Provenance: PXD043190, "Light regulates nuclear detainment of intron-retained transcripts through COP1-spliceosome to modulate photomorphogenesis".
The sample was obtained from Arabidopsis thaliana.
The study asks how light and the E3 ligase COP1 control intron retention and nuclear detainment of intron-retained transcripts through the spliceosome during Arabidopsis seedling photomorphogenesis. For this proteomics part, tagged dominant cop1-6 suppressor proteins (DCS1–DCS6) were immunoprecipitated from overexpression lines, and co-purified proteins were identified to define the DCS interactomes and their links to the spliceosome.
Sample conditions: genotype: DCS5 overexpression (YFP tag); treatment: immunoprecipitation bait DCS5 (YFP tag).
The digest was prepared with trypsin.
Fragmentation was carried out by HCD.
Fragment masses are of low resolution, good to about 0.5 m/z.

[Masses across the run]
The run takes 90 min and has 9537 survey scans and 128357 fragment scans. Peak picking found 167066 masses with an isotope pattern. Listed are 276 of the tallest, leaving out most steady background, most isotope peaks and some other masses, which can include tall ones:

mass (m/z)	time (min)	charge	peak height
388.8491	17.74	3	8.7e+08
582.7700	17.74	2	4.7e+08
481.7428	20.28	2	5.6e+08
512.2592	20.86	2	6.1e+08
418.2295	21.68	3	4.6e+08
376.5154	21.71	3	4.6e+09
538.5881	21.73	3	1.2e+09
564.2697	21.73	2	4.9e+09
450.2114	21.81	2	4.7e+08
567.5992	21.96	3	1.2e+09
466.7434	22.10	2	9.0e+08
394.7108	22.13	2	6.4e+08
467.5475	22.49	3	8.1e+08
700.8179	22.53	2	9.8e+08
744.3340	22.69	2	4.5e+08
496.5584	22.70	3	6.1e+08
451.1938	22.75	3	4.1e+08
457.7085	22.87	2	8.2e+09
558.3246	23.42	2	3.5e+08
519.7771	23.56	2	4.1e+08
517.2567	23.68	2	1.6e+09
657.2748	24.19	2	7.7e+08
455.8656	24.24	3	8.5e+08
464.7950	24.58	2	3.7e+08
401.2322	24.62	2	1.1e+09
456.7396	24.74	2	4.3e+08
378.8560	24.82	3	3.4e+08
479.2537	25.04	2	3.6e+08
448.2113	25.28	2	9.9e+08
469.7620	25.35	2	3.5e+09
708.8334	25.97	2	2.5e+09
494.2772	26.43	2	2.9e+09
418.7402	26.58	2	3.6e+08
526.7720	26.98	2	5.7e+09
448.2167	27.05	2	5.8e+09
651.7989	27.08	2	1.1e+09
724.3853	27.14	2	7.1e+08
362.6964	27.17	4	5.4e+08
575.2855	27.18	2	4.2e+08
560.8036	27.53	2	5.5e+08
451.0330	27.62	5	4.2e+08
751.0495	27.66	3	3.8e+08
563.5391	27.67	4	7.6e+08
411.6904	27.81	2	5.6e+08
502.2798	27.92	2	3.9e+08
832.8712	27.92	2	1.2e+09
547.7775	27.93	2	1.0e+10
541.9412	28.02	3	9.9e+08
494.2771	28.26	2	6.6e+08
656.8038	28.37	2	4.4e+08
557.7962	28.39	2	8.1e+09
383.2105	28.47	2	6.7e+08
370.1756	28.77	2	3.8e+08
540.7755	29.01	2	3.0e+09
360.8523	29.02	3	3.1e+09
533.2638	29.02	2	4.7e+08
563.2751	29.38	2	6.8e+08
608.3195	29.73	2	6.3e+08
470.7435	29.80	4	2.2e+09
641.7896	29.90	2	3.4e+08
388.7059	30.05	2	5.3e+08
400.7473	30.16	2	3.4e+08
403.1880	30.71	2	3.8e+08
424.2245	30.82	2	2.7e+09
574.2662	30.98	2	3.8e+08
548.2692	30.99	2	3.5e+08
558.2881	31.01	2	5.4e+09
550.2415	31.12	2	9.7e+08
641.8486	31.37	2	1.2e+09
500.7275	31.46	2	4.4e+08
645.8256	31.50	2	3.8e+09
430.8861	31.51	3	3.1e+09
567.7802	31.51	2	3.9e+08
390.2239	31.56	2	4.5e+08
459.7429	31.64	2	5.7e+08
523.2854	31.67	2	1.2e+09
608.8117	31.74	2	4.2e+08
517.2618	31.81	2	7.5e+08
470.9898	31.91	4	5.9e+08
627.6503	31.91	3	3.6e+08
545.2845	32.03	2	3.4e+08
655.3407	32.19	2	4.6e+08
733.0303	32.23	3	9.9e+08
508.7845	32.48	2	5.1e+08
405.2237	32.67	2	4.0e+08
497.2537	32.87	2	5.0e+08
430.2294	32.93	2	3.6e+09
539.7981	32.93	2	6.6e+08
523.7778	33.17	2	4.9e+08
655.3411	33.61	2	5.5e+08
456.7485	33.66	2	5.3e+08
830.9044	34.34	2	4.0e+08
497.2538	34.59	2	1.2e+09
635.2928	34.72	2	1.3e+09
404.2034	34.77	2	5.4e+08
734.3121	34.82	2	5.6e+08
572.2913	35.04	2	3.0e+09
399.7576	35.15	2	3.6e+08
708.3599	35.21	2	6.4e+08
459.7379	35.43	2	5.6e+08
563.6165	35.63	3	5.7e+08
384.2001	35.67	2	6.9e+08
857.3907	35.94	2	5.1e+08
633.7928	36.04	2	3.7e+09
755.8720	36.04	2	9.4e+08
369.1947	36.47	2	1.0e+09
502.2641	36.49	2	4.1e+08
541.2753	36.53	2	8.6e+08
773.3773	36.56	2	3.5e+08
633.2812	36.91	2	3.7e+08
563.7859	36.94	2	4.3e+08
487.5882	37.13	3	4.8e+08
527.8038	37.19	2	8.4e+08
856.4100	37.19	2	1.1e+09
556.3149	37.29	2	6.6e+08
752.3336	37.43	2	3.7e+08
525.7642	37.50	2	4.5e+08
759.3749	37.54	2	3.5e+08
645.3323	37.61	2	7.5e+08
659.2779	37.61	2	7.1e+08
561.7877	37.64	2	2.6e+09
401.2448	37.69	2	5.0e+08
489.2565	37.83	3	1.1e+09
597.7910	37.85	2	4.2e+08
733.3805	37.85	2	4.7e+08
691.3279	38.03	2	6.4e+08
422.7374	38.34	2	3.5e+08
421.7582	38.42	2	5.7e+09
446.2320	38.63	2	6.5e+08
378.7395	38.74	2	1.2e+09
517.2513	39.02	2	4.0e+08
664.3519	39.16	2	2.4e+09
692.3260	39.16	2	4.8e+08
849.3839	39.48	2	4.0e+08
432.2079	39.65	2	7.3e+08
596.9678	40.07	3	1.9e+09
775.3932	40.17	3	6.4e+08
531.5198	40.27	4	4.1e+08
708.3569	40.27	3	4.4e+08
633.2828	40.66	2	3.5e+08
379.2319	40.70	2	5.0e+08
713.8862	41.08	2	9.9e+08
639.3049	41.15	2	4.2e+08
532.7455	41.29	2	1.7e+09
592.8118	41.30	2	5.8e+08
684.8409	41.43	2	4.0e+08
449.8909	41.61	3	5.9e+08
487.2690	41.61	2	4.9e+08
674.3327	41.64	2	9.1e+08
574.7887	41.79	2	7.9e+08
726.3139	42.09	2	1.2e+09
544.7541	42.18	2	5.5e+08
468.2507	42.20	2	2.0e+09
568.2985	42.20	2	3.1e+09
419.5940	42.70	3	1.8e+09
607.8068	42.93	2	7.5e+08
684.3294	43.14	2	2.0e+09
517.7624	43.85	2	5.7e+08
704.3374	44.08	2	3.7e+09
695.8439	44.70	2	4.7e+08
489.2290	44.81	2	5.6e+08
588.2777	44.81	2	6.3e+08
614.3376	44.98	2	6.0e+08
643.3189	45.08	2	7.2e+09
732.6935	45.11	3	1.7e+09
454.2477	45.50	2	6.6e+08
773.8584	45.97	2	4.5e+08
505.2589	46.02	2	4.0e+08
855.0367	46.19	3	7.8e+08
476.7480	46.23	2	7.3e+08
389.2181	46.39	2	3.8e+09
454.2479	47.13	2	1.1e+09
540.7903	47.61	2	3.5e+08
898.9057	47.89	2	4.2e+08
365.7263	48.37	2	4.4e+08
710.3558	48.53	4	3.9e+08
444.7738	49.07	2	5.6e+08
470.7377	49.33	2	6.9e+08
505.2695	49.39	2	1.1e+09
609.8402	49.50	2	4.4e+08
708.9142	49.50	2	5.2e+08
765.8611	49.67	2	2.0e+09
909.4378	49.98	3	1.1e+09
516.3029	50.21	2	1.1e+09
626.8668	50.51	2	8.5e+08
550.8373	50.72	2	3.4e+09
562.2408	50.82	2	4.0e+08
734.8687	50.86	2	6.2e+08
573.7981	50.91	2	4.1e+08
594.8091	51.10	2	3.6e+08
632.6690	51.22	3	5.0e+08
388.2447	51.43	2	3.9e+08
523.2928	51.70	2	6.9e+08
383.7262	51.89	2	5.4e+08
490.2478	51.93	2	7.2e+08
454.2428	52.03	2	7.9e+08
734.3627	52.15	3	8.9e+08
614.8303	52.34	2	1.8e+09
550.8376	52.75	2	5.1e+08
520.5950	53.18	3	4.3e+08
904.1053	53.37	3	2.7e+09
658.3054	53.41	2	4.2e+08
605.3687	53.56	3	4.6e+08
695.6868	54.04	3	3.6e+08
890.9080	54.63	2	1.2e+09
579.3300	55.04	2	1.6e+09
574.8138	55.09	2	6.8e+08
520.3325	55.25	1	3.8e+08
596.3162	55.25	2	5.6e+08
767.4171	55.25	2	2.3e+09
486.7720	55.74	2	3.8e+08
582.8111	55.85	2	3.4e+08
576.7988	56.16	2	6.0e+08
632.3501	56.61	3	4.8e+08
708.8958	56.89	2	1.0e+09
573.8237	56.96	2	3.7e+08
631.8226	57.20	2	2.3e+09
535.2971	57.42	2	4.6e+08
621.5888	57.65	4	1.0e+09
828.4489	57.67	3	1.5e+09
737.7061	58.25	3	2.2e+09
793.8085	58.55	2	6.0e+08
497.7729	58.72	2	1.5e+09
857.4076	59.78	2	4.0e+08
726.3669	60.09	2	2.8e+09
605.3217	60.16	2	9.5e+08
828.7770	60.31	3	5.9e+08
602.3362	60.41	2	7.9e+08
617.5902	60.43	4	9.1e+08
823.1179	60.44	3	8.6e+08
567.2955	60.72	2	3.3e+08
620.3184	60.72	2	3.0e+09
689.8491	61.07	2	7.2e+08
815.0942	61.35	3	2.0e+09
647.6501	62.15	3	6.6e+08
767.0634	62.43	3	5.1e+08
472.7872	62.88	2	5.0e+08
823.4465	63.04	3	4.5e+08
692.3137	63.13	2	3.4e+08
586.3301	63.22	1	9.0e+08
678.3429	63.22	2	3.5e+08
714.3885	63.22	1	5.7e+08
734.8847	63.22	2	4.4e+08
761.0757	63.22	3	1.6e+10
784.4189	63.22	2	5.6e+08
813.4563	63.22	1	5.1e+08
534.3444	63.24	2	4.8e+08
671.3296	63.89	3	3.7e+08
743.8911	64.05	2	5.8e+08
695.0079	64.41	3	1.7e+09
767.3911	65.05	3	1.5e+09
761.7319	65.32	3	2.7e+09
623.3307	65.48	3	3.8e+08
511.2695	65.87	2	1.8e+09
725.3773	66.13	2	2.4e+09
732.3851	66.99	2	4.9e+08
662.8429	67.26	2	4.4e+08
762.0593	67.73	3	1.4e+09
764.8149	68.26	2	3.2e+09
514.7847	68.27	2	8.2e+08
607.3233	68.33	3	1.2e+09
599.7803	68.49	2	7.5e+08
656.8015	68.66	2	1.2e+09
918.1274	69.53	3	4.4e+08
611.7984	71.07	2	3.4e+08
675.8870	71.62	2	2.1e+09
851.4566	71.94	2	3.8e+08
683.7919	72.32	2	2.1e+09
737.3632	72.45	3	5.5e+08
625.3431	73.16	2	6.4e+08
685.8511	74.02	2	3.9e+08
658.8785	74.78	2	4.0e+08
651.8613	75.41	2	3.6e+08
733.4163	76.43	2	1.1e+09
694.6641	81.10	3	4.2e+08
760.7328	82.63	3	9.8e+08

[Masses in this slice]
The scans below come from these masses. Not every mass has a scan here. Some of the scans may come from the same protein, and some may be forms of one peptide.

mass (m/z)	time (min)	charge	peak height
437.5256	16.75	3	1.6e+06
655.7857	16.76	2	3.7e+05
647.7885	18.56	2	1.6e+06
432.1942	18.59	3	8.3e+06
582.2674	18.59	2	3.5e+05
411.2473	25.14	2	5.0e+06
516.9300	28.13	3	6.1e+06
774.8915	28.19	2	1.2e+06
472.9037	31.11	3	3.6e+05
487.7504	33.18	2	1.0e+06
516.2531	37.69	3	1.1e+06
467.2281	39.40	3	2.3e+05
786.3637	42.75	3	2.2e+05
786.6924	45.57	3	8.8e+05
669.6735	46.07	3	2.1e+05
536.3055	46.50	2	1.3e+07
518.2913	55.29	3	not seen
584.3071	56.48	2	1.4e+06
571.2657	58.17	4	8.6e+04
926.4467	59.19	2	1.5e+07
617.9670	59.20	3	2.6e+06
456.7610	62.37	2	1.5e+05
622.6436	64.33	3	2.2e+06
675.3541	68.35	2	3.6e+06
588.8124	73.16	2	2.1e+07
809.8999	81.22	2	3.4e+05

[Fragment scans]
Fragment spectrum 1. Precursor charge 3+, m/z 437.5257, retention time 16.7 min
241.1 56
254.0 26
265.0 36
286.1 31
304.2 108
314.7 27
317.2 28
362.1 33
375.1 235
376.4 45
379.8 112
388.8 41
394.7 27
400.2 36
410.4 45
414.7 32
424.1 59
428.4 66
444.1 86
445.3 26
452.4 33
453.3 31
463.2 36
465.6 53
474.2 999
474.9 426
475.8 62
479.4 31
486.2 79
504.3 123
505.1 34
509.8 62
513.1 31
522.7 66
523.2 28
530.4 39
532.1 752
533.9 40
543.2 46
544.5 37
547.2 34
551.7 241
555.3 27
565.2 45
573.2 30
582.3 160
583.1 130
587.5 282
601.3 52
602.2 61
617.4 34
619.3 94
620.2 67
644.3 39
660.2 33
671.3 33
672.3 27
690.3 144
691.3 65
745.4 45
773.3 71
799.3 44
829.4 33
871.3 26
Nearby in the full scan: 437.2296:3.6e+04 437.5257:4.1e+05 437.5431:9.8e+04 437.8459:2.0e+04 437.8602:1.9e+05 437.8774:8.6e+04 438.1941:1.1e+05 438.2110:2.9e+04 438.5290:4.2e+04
Top candidate: M[+15.9949]TDTRADEAER, 99%
Explained peaks:
- 304.2: y2
- 375.1: y3
- 474.2: y8^2
- 504.3: y4
- 532.1: y9^2
- 582.3: y10^2
- 619.3: y5
- 690.3: y6
- 691.3: y6+i

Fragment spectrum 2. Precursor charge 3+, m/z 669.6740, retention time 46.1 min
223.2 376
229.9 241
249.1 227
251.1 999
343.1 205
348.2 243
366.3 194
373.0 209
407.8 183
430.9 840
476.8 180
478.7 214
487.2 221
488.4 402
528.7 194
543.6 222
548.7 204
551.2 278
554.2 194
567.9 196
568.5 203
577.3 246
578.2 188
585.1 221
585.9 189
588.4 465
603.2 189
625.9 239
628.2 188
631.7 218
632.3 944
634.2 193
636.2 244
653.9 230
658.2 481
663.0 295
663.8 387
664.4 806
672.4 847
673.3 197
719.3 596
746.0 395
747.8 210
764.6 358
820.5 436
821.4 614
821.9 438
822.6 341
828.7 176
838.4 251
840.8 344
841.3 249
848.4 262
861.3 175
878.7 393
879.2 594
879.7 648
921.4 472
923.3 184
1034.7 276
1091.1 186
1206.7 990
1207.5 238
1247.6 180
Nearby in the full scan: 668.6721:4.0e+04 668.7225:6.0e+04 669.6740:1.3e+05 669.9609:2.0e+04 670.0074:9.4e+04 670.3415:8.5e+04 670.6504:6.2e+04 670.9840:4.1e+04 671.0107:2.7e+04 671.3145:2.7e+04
Top candidate: LHDGGLAHGDLTTSNMLVR, 99%
Explained peaks:
- 223.2: a2
- 251.1: b2
- 348.2: b3-H2O
- 366.3: b3
- 487.2: b10^2
- 543.6: b11^2
- 632.3: y5
- 663.8: prec-H2O^3
- 664.4: b7
- 672.4: y12^2
- 719.3: y6
- 764.6: y14^2
- 820.5: y7
- 821.4: y16^2
- 879.2: y17^2
- 921.4: y8
- 1206.7: y11
- 1207.5: y11+i

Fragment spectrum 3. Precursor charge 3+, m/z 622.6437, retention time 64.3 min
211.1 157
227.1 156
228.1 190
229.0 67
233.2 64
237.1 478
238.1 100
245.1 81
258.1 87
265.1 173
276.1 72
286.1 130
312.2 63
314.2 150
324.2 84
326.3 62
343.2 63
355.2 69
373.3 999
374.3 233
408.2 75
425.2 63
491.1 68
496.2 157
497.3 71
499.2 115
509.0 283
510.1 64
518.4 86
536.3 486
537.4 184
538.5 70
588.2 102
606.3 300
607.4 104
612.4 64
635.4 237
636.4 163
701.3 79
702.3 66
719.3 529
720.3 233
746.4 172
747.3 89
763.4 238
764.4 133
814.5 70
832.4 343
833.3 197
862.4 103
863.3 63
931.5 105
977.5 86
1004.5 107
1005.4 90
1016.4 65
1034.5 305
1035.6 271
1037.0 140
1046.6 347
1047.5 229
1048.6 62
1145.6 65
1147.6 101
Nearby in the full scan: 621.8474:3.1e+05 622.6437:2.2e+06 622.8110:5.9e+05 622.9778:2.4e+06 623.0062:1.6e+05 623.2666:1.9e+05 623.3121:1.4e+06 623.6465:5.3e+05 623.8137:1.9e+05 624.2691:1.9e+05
Top candidate: TYEDPLLGDVQVYPEK, 99%
Explained peaks:
- 237.1: a2
- 258.1: y2-H2O
- 265.1: b2
- 276.1: y2
- 355.2: y3-H2O
- 373.3: y3
- 374.3: y3+i
- 536.3: y4
- 537.4: y4+i
- 588.2: b5-H2O
- 606.3: b5
- 607.4: b5+i
- 635.4: y5
- 701.3: b6-H2O
- 719.3: b6
- 720.3: b6+i
- 746.4: y6-NH3
- 763.4: y6
- 764.4: y6+i
- 814.5: b7-H2O
- 832.4: b7
- 833.3: b7+i
- 862.4: y7
- 863.3: y7+i
- 977.5: y8
- 1004.5: b9
- 1016.4: y9-H2O
- 1034.5: y9
- 1147.6: y10

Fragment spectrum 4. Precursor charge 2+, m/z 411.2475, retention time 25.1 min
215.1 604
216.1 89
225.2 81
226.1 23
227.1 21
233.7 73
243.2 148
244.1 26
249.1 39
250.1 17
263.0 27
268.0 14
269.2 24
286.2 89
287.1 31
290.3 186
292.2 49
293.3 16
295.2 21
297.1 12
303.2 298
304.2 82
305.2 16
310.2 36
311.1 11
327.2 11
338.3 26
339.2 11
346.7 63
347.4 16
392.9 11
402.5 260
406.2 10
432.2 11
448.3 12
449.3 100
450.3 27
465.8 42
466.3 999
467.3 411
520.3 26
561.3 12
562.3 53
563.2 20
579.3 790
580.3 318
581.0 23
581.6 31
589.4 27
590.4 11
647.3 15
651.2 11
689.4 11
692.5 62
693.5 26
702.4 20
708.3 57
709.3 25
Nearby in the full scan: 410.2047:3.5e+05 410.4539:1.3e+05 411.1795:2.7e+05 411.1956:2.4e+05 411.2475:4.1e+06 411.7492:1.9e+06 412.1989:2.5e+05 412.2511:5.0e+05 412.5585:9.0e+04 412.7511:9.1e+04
Top candidate: KNLYVGK, 99%
Explained peaks:
- 215.1: a2
- 225.2: b2-H2O
- 233.7: y4^2
- 243.2: b2
- 286.2: y3-NH3
- 290.3: y5^2
- 303.2: y3
- 402.5: prec-H2O^2
- 449.3: y4-NH3
- 450.3: y4-NH3+i
- 466.3: y4
- 467.3: y4+i
- 562.3: y5-NH3
- 563.2: y5-NH3+i
- 579.3: y5
- 580.3: y5+i

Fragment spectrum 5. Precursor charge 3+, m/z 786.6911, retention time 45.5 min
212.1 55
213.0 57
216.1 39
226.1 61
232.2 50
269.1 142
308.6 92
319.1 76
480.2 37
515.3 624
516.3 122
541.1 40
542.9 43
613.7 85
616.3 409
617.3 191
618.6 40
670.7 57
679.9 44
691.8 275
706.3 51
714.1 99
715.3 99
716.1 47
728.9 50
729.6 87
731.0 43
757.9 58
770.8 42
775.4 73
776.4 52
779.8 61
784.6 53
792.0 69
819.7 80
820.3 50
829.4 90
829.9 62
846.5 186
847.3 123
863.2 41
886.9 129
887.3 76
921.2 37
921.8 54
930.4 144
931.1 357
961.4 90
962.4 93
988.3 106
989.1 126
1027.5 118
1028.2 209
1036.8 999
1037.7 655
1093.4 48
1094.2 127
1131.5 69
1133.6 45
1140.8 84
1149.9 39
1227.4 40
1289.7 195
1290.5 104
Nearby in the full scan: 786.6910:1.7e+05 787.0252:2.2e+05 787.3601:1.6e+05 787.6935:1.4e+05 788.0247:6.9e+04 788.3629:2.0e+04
Top candidate: ATNPDSN[+0.9840]GSSHGTGLDMVTPVSGR, 65%
Explained peaks:
- 232.2: y2
- 269.1: b3-H2O
- 308.6: y6^2
- 319.1: y3
- 515.3: y5
- 516.3: y5+i
- 616.3: y6
- 617.3: y6+i
- 714.1: y14^2
- 715.3: y7
- 716.1: y7+i
- 729.6: y22^3
- 757.9: y15^2
- 792.0: y16-H2O^2
- 820.3: y17-H2O^2
- 829.4: y17^2 or y8-NH3
- 846.5: y8
- 847.3: y8+i
- 886.9: y18^2
- 930.4: y19^2
- 961.4: y9
- 962.4: b20-NH3^2 or b20-H2O^2
- 988.3: y20^2
- 1027.5: y21-H2O^2
- 1036.8: y21^2
- 1093.4: y22^2
- 1131.5: y11
- 1227.4: b13
- 1289.7: y13

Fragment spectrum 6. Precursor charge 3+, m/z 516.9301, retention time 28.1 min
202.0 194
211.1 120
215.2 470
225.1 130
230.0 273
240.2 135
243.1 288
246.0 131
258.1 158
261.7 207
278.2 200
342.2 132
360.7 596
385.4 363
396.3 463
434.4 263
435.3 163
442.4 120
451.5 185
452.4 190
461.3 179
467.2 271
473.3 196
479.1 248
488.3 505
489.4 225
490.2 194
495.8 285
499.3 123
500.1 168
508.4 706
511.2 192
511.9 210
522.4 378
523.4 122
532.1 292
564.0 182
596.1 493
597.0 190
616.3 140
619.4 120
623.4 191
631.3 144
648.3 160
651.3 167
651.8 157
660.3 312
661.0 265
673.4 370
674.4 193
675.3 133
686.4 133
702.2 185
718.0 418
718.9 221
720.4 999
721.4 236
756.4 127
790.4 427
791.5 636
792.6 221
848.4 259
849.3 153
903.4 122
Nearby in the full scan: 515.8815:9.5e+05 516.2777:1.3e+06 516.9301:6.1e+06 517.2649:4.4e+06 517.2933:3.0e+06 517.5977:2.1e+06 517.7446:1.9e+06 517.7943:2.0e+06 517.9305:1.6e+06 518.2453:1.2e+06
Top candidate: NDEKELM[+15.9949]GKPLMK, 99%
Explained peaks:
- 202.0: a2
- 230.0: b2
- 278.2: y2
- 467.2: b8^2 or y8^2
- 488.3: y4
- 489.4: y4+i
- 511.2: prec-H2O^3
- 522.4: b9-H2O^2
- 532.1: y9^2
- 596.1: y10^2
- 616.3: y5 or b5
- 660.3: y11^2
- 673.4: y6
- 674.4: y6+i
- 718.0: y12^2

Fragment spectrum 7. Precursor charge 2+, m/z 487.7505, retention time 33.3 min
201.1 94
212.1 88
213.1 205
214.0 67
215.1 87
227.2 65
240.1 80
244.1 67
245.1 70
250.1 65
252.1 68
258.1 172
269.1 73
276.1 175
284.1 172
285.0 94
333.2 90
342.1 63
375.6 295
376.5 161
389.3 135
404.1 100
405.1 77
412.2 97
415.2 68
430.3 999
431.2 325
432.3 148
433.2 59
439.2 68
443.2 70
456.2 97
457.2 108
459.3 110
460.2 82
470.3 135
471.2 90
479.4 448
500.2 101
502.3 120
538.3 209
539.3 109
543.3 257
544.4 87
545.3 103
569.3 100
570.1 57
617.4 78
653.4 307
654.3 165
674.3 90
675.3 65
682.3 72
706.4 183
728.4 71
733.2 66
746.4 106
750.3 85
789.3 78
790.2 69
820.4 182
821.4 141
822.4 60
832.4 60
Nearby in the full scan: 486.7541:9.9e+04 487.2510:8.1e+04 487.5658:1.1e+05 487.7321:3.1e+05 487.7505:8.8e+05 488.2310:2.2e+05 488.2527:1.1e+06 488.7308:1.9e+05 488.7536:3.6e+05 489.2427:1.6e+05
Top candidate: GPNYIPGEK, 99%
Explained peaks:
- 252.1: b3-NH3
- 258.1: y2-H2O
- 269.1: b3
- 276.1: y2
- 333.2: y3
- 412.2: y4-H2O
- 415.2: b4-NH3
- 430.3: y4
- 431.2: y4+i
- 459.3: y8^2
- 543.3: y5
- 544.4: y5+i
- 545.3: b5
- 682.3: b7-NH3
- 706.4: y6
- 820.4: y7

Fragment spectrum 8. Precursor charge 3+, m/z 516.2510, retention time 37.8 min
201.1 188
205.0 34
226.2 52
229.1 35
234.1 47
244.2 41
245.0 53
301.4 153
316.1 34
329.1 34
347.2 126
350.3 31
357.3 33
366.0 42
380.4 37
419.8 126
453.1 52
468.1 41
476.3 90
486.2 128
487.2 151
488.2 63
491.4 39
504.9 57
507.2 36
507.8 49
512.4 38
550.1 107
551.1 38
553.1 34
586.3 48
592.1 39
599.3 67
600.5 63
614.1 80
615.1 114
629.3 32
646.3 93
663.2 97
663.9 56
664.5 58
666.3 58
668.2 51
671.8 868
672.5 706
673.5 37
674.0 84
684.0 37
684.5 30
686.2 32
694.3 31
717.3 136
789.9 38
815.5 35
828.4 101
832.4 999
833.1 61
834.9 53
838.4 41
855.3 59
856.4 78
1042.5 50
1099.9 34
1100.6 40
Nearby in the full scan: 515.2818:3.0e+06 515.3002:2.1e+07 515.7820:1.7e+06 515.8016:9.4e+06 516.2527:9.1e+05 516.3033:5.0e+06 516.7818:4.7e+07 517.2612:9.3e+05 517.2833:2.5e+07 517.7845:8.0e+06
Top candidate: GFDENRNQVWGPK, 99%
Explained peaks:
- 205.0: b2
- 226.2: y2-H2O
- 301.4: y3
- 487.2: y4
- 488.2: y4+i
- 550.1: y9^2
- 586.3: y5
- 663.2: y11-H2O^2 or y11-NH3^2
- 671.8: y11^2
- 828.4: y7

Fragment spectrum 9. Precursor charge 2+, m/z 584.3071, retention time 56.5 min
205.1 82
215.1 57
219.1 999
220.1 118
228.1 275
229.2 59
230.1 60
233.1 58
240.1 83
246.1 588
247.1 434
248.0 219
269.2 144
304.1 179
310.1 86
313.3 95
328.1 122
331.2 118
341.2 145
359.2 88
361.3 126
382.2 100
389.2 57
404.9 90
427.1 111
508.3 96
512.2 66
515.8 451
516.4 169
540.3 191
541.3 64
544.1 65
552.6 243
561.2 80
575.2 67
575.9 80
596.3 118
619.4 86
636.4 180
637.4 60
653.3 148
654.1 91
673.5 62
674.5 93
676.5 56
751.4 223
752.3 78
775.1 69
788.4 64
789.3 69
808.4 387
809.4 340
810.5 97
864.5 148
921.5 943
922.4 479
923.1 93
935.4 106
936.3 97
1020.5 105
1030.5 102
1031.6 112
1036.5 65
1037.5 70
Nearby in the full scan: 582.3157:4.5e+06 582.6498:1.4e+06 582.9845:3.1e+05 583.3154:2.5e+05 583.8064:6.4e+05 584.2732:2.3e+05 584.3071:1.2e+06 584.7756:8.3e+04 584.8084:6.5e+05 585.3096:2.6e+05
Top candidate: M[+15.9949]VGLDQFITK, 99%
Explained peaks:
- 219.1: a2
- 304.1: b3
- 361.3: y3
- 389.2: a4
- 508.3: y4
- 575.2: prec-H2O^2
- 636.4: y5
- 637.4: y5+i
- 751.4: y6
- 752.3: y6+i
- 789.3: b7-H2O
- 864.5: y7
- 921.5: y8
- 922.4: y8+i
- 1020.5: y9

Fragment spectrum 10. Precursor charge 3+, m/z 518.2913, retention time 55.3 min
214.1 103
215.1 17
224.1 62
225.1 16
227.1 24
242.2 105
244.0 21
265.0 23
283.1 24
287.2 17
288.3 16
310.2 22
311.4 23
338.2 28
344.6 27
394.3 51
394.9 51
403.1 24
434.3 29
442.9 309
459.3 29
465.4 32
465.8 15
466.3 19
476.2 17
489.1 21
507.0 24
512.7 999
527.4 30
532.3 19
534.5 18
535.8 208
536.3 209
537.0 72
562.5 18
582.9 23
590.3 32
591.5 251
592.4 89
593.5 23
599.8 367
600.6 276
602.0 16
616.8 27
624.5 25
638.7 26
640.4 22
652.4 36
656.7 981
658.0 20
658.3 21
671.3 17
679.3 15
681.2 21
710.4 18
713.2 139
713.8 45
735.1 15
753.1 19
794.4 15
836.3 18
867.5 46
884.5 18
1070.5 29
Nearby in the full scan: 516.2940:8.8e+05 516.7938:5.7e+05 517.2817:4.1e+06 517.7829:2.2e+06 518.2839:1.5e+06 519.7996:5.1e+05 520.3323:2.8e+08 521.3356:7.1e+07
Top candidate: QLIQWPVREVER, 99%
Explained peaks:
- 214.1: a2
- 224.1: b2-H2O
- 242.2: b2
- 338.2: b3-NH3
- 403.1: y3
- 442.9: y7^2
- 465.4: b4-H2O
- 512.7: prec-H2O^3
- 535.8: y8^2
- 599.8: y9^2
- 652.4: b5-NH3
- 656.7: y10^2
- 713.2: y11^2
- 1070.5: y8

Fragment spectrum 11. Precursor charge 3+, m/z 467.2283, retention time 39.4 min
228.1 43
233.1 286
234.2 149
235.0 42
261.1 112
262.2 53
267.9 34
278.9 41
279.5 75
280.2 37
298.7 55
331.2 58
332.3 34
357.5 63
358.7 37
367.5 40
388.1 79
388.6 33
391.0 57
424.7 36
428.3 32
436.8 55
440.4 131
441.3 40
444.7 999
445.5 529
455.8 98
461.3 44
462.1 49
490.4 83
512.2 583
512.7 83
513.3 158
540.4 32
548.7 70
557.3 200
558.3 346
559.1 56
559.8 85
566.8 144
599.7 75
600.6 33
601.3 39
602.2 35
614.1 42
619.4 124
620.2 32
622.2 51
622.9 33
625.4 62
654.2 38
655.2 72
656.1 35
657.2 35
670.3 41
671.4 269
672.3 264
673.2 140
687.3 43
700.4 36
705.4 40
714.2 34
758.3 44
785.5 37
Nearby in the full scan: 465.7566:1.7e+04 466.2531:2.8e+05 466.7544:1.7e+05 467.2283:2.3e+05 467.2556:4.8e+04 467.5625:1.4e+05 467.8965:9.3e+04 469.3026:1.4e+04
Top candidate: [-17.0265]-QREDLREWER, 98%
Explained peaks:
- 444.7: y6^2
- 455.8: b7^2
- 490.4: y3
- 512.2: b4
- 566.8: y8^2
- 619.4: y4
- 620.2: y4+i
- 625.4: b5

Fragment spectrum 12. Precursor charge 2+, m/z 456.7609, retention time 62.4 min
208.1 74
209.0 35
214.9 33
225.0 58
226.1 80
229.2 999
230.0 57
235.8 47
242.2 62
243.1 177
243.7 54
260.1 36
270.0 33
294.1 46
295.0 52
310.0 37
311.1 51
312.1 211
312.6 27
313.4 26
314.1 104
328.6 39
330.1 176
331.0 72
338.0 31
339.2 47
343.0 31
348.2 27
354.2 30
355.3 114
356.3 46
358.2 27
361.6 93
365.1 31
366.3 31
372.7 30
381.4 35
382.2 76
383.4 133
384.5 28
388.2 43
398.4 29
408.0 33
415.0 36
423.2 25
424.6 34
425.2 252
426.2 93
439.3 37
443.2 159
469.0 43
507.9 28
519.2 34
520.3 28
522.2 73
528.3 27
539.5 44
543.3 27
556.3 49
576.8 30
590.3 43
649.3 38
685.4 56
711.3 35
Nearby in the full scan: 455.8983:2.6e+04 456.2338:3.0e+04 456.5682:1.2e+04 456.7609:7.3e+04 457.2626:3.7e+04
Top candidate: no reliable match

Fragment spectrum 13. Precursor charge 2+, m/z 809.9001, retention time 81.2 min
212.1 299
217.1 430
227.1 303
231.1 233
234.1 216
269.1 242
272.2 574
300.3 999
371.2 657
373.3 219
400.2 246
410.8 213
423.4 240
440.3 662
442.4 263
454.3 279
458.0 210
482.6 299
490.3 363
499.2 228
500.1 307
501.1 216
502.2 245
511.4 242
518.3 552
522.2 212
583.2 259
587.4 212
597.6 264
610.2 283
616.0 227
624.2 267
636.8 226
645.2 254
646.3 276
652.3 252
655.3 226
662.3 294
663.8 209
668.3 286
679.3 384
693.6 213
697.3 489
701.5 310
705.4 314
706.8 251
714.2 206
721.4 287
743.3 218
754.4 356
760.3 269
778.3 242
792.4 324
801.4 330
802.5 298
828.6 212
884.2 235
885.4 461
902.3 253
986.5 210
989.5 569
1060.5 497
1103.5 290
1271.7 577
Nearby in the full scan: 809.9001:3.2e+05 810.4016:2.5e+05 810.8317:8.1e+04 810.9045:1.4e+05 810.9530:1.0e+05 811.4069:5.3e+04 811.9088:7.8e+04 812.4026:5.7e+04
Top candidate: IWAFGPETTGPNMVV, 99%
Explained peaks:
- 217.1: y2
- 272.2: a2
- 300.3: b2
- 371.2: b3
- 490.3: a4
- 518.3: b4
- 902.3: b8
- 1060.5: b10
- 1271.7: b12

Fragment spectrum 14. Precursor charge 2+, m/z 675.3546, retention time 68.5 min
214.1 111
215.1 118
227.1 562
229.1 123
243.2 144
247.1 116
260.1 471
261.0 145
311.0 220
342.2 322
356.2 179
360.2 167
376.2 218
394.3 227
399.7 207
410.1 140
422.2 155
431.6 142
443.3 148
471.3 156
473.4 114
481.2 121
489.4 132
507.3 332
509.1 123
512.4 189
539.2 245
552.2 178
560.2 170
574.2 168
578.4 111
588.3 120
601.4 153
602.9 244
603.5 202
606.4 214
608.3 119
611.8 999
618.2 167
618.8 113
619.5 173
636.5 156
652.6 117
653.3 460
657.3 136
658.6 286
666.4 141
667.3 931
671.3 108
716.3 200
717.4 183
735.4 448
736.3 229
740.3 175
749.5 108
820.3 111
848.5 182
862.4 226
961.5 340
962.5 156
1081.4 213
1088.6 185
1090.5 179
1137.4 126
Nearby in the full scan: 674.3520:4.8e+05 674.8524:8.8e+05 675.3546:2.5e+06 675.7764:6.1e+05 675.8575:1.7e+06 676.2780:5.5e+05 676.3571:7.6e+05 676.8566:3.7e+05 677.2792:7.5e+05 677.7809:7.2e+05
Top candidate: LLEPVYM[+15.9949]VEIQ, 60%
Explained peaks:
- 227.1: b2
- 243.2: y2-NH3
- 260.1: y2
- 356.2: b3
- 471.3: y4-NH3
- 552.2: b5
- 666.4: prec-H2O^2
- 667.3: prec-NH3^2
- 862.4: b7
- 961.5: b8
- 962.5: b8+i
- 1090.5: b9

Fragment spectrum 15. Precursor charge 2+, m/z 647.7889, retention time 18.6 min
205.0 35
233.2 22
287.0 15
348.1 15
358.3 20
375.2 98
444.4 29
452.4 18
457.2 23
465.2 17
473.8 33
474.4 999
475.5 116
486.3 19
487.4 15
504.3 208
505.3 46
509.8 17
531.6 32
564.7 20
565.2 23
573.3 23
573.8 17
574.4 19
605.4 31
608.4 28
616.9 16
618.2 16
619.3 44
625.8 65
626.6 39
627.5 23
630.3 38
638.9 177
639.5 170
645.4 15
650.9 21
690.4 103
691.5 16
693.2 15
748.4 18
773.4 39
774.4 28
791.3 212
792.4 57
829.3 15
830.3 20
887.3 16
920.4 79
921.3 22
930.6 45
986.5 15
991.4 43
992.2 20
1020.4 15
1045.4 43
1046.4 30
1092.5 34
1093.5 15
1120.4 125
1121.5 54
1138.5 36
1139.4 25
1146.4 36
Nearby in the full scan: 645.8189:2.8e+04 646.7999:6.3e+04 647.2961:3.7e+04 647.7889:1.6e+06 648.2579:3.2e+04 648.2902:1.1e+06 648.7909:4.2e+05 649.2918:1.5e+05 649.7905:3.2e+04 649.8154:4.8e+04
Compared with scan 1, the neutral mass is about 15.99 Da lighter. Shared peaks include that scan's y3, y4, y5, y6 and y8^2.
Top candidate: MTDTRADEAER, 99%
Explained peaks:
- 205.0: a2
- 233.2: b2
- 375.2: y3
- 474.4: y8^2
- 504.3: y4
- 505.3: y4+i
- 605.4: b5
- 619.3: y5
- 638.9: prec-H2O^2
- 639.5: prec-NH3^2
- 690.4: y6
- 691.5: y6+i
- 773.4: b7-H2O
- 791.3: b7
- 792.4: b7+i
- 920.4: b8
- 921.3: b8+i
- 991.4: b9
- 992.2: b9+i
- 1045.4: y9-NH3
- 1046.4: y9-NH3+i
- 1092.5: a10
- 1120.4: b10
- 1121.5: b10+i
- 1146.4: y10-NH3

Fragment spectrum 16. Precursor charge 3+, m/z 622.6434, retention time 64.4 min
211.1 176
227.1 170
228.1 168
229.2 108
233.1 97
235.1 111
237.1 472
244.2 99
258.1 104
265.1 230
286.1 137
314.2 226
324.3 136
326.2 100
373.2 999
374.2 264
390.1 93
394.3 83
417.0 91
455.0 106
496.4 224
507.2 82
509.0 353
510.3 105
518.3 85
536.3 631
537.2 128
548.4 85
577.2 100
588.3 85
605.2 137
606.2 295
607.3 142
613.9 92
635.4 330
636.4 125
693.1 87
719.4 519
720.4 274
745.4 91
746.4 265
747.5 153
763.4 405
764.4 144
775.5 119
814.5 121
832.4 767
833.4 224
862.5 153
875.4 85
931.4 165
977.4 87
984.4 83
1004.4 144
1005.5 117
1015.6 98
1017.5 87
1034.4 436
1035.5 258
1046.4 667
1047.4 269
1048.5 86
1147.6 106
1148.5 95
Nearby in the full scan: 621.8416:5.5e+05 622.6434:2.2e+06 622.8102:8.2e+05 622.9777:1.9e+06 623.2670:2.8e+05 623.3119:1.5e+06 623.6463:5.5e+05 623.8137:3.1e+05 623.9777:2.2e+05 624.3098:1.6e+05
Same precursor as scan 3 and at about the same time. The peaks in common include scan 3's y3, y4, y5, y6, y7, y8, y9 and y10.
Top candidate: TYEDPLLGDVQVYPEK, 99%
Explained peaks:
- 237.1: a2
- 258.1: y2-H2O
- 265.1: b2
- 373.2: y3
- 374.2: y3+i
- 394.3: b3
- 509.0: b4 or y9-H2O^2
- 536.3: y4
- 537.2: y4+i
- 606.2: b5
- 607.3: b5+i
- 635.4: y5
- 636.4: y5+i
- 719.4: b6
- 720.4: b6+i
- 745.4: y6-H2O
- 746.4: y6-NH3
- 763.4: y6
- 764.4: y6+i
- 832.4: b7
- 833.4: b7+i
- 862.5: y7
- 977.4: y8
- 1004.4: b9
- 1005.5: b9+i
- 1034.4: y9
- 1035.5: y9+i
- 1147.6: y10
- 1148.5: y10+i

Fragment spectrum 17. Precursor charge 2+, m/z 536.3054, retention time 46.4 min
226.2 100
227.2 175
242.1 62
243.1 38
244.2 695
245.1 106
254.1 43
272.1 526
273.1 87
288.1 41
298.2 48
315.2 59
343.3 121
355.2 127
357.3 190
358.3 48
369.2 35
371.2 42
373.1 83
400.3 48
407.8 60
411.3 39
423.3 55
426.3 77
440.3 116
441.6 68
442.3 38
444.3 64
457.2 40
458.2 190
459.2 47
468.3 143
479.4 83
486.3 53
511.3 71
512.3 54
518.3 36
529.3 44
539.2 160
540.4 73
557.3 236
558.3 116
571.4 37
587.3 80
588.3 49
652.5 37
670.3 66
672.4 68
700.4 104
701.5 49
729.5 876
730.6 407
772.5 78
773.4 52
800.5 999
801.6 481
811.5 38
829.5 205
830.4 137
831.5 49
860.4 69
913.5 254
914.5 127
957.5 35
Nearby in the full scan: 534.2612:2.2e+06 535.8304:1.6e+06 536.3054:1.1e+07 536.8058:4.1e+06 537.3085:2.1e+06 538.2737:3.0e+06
Top candidate: SALAGDVTLPK, 99%
Explained peaks:
- 226.2: y2-H2O
- 227.2: y2-NH3
- 244.2: y2 or a3
- 254.1: b3-H2O
- 272.1: b3
- 315.2: a4
- 343.3: b4
- 357.3: y3
- 358.3: y3+i
- 400.3: b5
- 440.3: y4-H2O
- 457.2: y9^2
- 458.2: y4
- 459.2: y4+i
- 557.3: y5
- 558.3: y5+i
- 672.4: y6
- 729.5: y7
- 730.6: y7+i
- 800.5: y8
- 801.6: y8+i
- 913.5: y9
- 914.5: y9+i

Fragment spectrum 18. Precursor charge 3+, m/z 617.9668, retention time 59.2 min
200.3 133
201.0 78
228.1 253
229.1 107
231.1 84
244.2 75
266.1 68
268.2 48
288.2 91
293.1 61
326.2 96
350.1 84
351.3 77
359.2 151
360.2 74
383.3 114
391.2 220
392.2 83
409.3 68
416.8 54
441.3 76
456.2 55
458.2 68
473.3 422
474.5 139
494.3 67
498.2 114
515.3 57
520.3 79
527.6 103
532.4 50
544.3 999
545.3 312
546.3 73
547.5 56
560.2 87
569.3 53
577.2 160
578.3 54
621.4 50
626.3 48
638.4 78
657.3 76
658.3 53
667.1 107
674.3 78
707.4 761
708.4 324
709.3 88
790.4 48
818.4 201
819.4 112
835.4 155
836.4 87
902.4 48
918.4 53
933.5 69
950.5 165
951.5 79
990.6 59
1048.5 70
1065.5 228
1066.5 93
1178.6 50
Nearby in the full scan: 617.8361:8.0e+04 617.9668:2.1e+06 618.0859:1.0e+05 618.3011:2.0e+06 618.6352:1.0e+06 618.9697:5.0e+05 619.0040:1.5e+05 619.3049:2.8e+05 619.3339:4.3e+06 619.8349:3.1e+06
Top candidate: NLYEGPLDDQYANAIR, 99%
Explained peaks:
- 228.1: b2
- 288.2: y2
- 359.2: y3
- 391.2: b3
- 392.2: b3+i
- 456.2: y4-NH3
- 473.3: y4
- 520.3: b4
- 544.3: y5
- 545.3: y5+i
- 560.2: b5-NH3
- 577.2: b5
- 578.3: b5+i
- 638.4: y11^2
- 657.3: b6-NH3
- 667.1: y12^2
- 674.3: b6
- 707.4: y6
- 708.4: y6+i
- 818.4: y7-NH3
- 819.4: y7-NH3+i
- 835.4: y7
- 836.4: y7+i
- 902.4: b8
- 933.5: y8-NH3
- 950.5: y8
- 951.5: y8+i
- 1048.5: y9-NH3
- 1065.5: y9
- 1066.5: y9+i
- 1178.6: y10

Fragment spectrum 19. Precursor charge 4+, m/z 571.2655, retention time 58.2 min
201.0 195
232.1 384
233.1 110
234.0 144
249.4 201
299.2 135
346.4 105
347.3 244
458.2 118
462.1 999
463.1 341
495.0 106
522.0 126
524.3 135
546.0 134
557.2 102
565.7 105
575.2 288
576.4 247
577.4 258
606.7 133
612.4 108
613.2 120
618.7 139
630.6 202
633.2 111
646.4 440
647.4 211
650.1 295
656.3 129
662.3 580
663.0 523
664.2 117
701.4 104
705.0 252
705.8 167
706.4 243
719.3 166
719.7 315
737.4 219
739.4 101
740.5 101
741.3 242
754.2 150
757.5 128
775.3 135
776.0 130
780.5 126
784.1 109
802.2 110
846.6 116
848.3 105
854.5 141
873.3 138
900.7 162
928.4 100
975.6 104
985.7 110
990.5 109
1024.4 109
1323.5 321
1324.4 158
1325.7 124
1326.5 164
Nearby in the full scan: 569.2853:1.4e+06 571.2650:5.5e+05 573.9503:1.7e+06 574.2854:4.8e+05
Top candidate: LYMEARPM[+15.9949]EEGLAEAIDDGR, 50%; or LYM[+15.9949]EARPMEEGLAEAIDDGR, 40%
Positional isomers that this scan does not fully resolve.
Explained peaks (first sequence):
- 232.1: y2
- 347.3: y3
- 462.1: y4
- 463.1: y4+i
- 575.2: y5
- 646.4: y6
- 647.4: y6+i
- 662.3: b11^2
- 754.2: b13^2
- 775.3: y7
- 854.5: b15^2
- 873.3: y16^2
- 990.5: b8-H2O
- 1323.5: b11
- 1324.4: b11+i

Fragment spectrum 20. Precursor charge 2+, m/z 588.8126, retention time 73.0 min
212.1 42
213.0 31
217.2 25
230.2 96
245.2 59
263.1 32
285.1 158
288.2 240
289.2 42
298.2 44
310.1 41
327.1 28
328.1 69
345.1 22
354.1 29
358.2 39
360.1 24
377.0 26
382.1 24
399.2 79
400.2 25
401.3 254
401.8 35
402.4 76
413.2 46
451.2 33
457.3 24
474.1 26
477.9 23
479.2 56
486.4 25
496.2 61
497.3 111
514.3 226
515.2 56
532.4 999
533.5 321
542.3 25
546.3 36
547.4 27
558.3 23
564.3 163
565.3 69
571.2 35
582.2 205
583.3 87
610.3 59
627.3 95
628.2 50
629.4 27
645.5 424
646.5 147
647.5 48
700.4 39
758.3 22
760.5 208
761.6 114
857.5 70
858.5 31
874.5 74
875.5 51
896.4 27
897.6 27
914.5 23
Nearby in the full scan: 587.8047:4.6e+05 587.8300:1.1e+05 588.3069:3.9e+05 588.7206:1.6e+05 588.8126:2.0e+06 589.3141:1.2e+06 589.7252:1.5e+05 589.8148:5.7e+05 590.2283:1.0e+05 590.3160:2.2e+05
Top candidate: EM[+15.9949]AAILDTALL, 65%; or FLRDPMEIR, 15%
More than one peptide fits the precursor and some of the fragments.
Explained peaks (first sequence):
- 401.3: b4-H2O
- 532.4: y5
- 533.5: y5+i
- 645.5: y6
- 646.5: y6+i
- 760.5: b7
- 761.6: b7+i
- 914.5: b9-H2O

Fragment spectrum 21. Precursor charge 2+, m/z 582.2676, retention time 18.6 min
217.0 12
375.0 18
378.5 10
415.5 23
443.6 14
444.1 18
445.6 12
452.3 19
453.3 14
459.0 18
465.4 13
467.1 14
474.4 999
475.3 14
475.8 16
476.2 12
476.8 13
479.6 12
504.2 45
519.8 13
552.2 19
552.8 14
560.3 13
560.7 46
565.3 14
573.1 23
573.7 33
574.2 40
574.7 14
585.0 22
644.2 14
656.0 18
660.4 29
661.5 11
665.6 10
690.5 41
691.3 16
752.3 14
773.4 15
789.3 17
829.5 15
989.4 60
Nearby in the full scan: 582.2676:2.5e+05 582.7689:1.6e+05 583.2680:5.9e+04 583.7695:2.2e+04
Compared with scan 15, this peptide measures about 131.04 Da lighter. The two peak together, so the shorter may have broken off the longer in the ion source. The peaks in common include that scan's y4 and y6. Shifted by that mass: that scan's b7 to 660.4 (b6 here), b10 to 989.4 (b9 here).
Top candidate: TDTRADEAER, 95%
Explained peaks:
- 474.4: y8^2 or b4
- 504.2: y4
- 573.1: prec-H2O^2
- 660.4: b6
- 661.5: b6+i
- 690.5: y6
- 989.4: b9

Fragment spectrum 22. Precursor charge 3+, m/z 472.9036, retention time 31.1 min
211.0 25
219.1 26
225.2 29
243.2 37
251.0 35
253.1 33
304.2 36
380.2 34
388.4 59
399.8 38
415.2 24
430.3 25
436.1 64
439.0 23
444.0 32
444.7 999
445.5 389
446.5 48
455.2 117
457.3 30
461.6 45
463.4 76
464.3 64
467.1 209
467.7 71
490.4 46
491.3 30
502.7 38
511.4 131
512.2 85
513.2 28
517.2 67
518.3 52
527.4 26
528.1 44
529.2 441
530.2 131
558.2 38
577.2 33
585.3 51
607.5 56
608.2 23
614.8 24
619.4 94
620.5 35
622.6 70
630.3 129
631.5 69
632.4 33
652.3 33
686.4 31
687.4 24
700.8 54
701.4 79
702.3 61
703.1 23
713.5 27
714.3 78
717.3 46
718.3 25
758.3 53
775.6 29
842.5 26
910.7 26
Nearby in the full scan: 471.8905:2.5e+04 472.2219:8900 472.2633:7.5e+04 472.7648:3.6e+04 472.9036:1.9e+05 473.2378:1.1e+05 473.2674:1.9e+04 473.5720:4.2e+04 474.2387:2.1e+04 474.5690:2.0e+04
Compared with scan 11, this peptide measures about 17.03 Da heavier. Shared peaks include scan 11's y4 and y6^2. Shifted by that mass: scan 11's b4 to 529.2.
Top candidate: QREDLREWER, 99%
Explained peaks:
- 304.2: y2
- 444.7: y6^2
- 455.2: b7-H2O^2
- 467.1: prec-H2O^3
- 529.2: b4
- 530.2: b4+i
- 619.4: y4
- 620.5: y4+i

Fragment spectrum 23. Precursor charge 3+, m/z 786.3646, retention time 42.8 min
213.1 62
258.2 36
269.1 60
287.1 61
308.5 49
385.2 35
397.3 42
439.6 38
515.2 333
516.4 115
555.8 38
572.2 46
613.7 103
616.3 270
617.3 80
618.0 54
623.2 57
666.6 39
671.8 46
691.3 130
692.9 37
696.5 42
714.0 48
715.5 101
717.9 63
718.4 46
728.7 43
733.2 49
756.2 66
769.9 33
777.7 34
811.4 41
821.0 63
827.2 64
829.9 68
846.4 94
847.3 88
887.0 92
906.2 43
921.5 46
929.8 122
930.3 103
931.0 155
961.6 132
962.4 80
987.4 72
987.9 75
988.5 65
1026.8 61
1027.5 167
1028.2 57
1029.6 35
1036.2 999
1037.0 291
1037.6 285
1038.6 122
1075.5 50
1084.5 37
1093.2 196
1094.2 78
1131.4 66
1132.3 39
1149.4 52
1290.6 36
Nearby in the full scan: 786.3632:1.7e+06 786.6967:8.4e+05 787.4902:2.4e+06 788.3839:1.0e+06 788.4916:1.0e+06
Top candidate: ATNPDSNGSSHGTGLDMVTPVSGR, 99%
Explained peaks:
- 258.2: y5^2
- 269.1: b3-H2O
- 287.1: b3
- 515.2: y5
- 613.7: b13^2
- 616.3: y6
- 617.3: y6+i
- 691.3: y21^3
- 714.0: y14^2
- 715.5: y7
- 756.2: b16^2
- 827.2: b9-NH3
- 846.4: y8
- 929.8: y19^2
- 961.6: y9 or b20-H2O^2
- 987.4: y20^2
- 1027.5: y21-NH3^2 or y21-H2O^2
- 1036.2: y21^2
- 1093.2: y22^2
- 1131.4: y11
- 1132.3: y11+i

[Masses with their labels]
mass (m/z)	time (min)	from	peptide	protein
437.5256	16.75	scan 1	M[+15.9949]TDTRADEAER	LOS1
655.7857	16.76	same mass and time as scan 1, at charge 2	M[+15.9949]TDTRADEAER	LOS1
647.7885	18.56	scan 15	MTDTRADEAER	LOS1
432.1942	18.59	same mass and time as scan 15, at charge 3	MTDTRADEAER	LOS1
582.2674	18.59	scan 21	TDTRADEAER	LOS1
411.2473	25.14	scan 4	KNLYVGK	PUMP1
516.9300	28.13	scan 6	NDEKELM[+15.9949]GKPLMK	LOS1
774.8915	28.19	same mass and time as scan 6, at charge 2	NDEKELM[+15.9949]GKPLMK	LOS1
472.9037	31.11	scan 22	QREDLREWER	CRWN1
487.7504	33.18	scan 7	GPNYIPGEK	LOS1
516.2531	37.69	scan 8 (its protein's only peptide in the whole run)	GFDENRNQVWGPK	CRL (rests on one peptide)
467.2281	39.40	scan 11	[-17.0265]-QREDLREWER	CRWN1
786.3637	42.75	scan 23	ATNPDSNGSSHGTGLDMVTPVSGR	CRWN1
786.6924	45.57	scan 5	ATNPDSN[+0.9840]GSSHGTGLDMVTPVSGR (uncertain)	CRWN1, if the peptide is right
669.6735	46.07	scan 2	LHDGGLAHGDLTTSNMLVR	Lactoylglutathione lyase (A0A7G2DSV9)
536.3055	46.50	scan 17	SALAGDVTLPK	PUMP1
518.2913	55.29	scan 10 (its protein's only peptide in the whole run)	QLIQWPVREVER	CWINV1 (rests on one peptide)
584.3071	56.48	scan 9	M[+15.9949]VGLDQFITK	LOS1
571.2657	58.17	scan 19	LYMEARPM[+15.9949]EEGLAEAIDDGR (site uncertain)	LOS1
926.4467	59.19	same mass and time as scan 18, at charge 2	NLYEGPLDDQYANAIR	LOS1
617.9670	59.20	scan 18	NLYEGPLDDQYANAIR	LOS1
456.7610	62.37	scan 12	no label	-
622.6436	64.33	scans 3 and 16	TYEDPLLGDVQVYPEK	LOS1
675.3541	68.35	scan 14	LLEPVYM[+15.9949]VEIQ (uncertain)	LOS1, if the peptide is right
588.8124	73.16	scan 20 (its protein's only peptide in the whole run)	EM[+15.9949]AAILDTALL (uncertain)	VPS39, if the peptide is right (rests on one peptide)
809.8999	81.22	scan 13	IWAFGPETTGPNMVV	LOS1

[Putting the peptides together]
- Scans 1, 3, 6, 7, 9, 13, 15, 16, 18, 19 and 21: 9 peptides of Elongation factor 2 (LOS1, Q9ASR1). These scans cover residues 56-66, 191-206, 307-319, 353-368, 413-421, 454-463, 587-606 and 634-648 of its 843 residues. Scan 14 may belong here too.
- Scans 4 and 17: 2 peptides of Mitochondrial uncoupling protein 1 (PUMP1, O81845). These scans cover residues 44-54 and 100-106 of its 306 residues.
- Scans 11, 22 and 23: 2 peptides of Protein CROWDED NUCLEI 1 (CRWN1, F4HRT5). These scans cover residues 17-40 and 228-237 of its 1132 residues. Scan 5 may belong here too.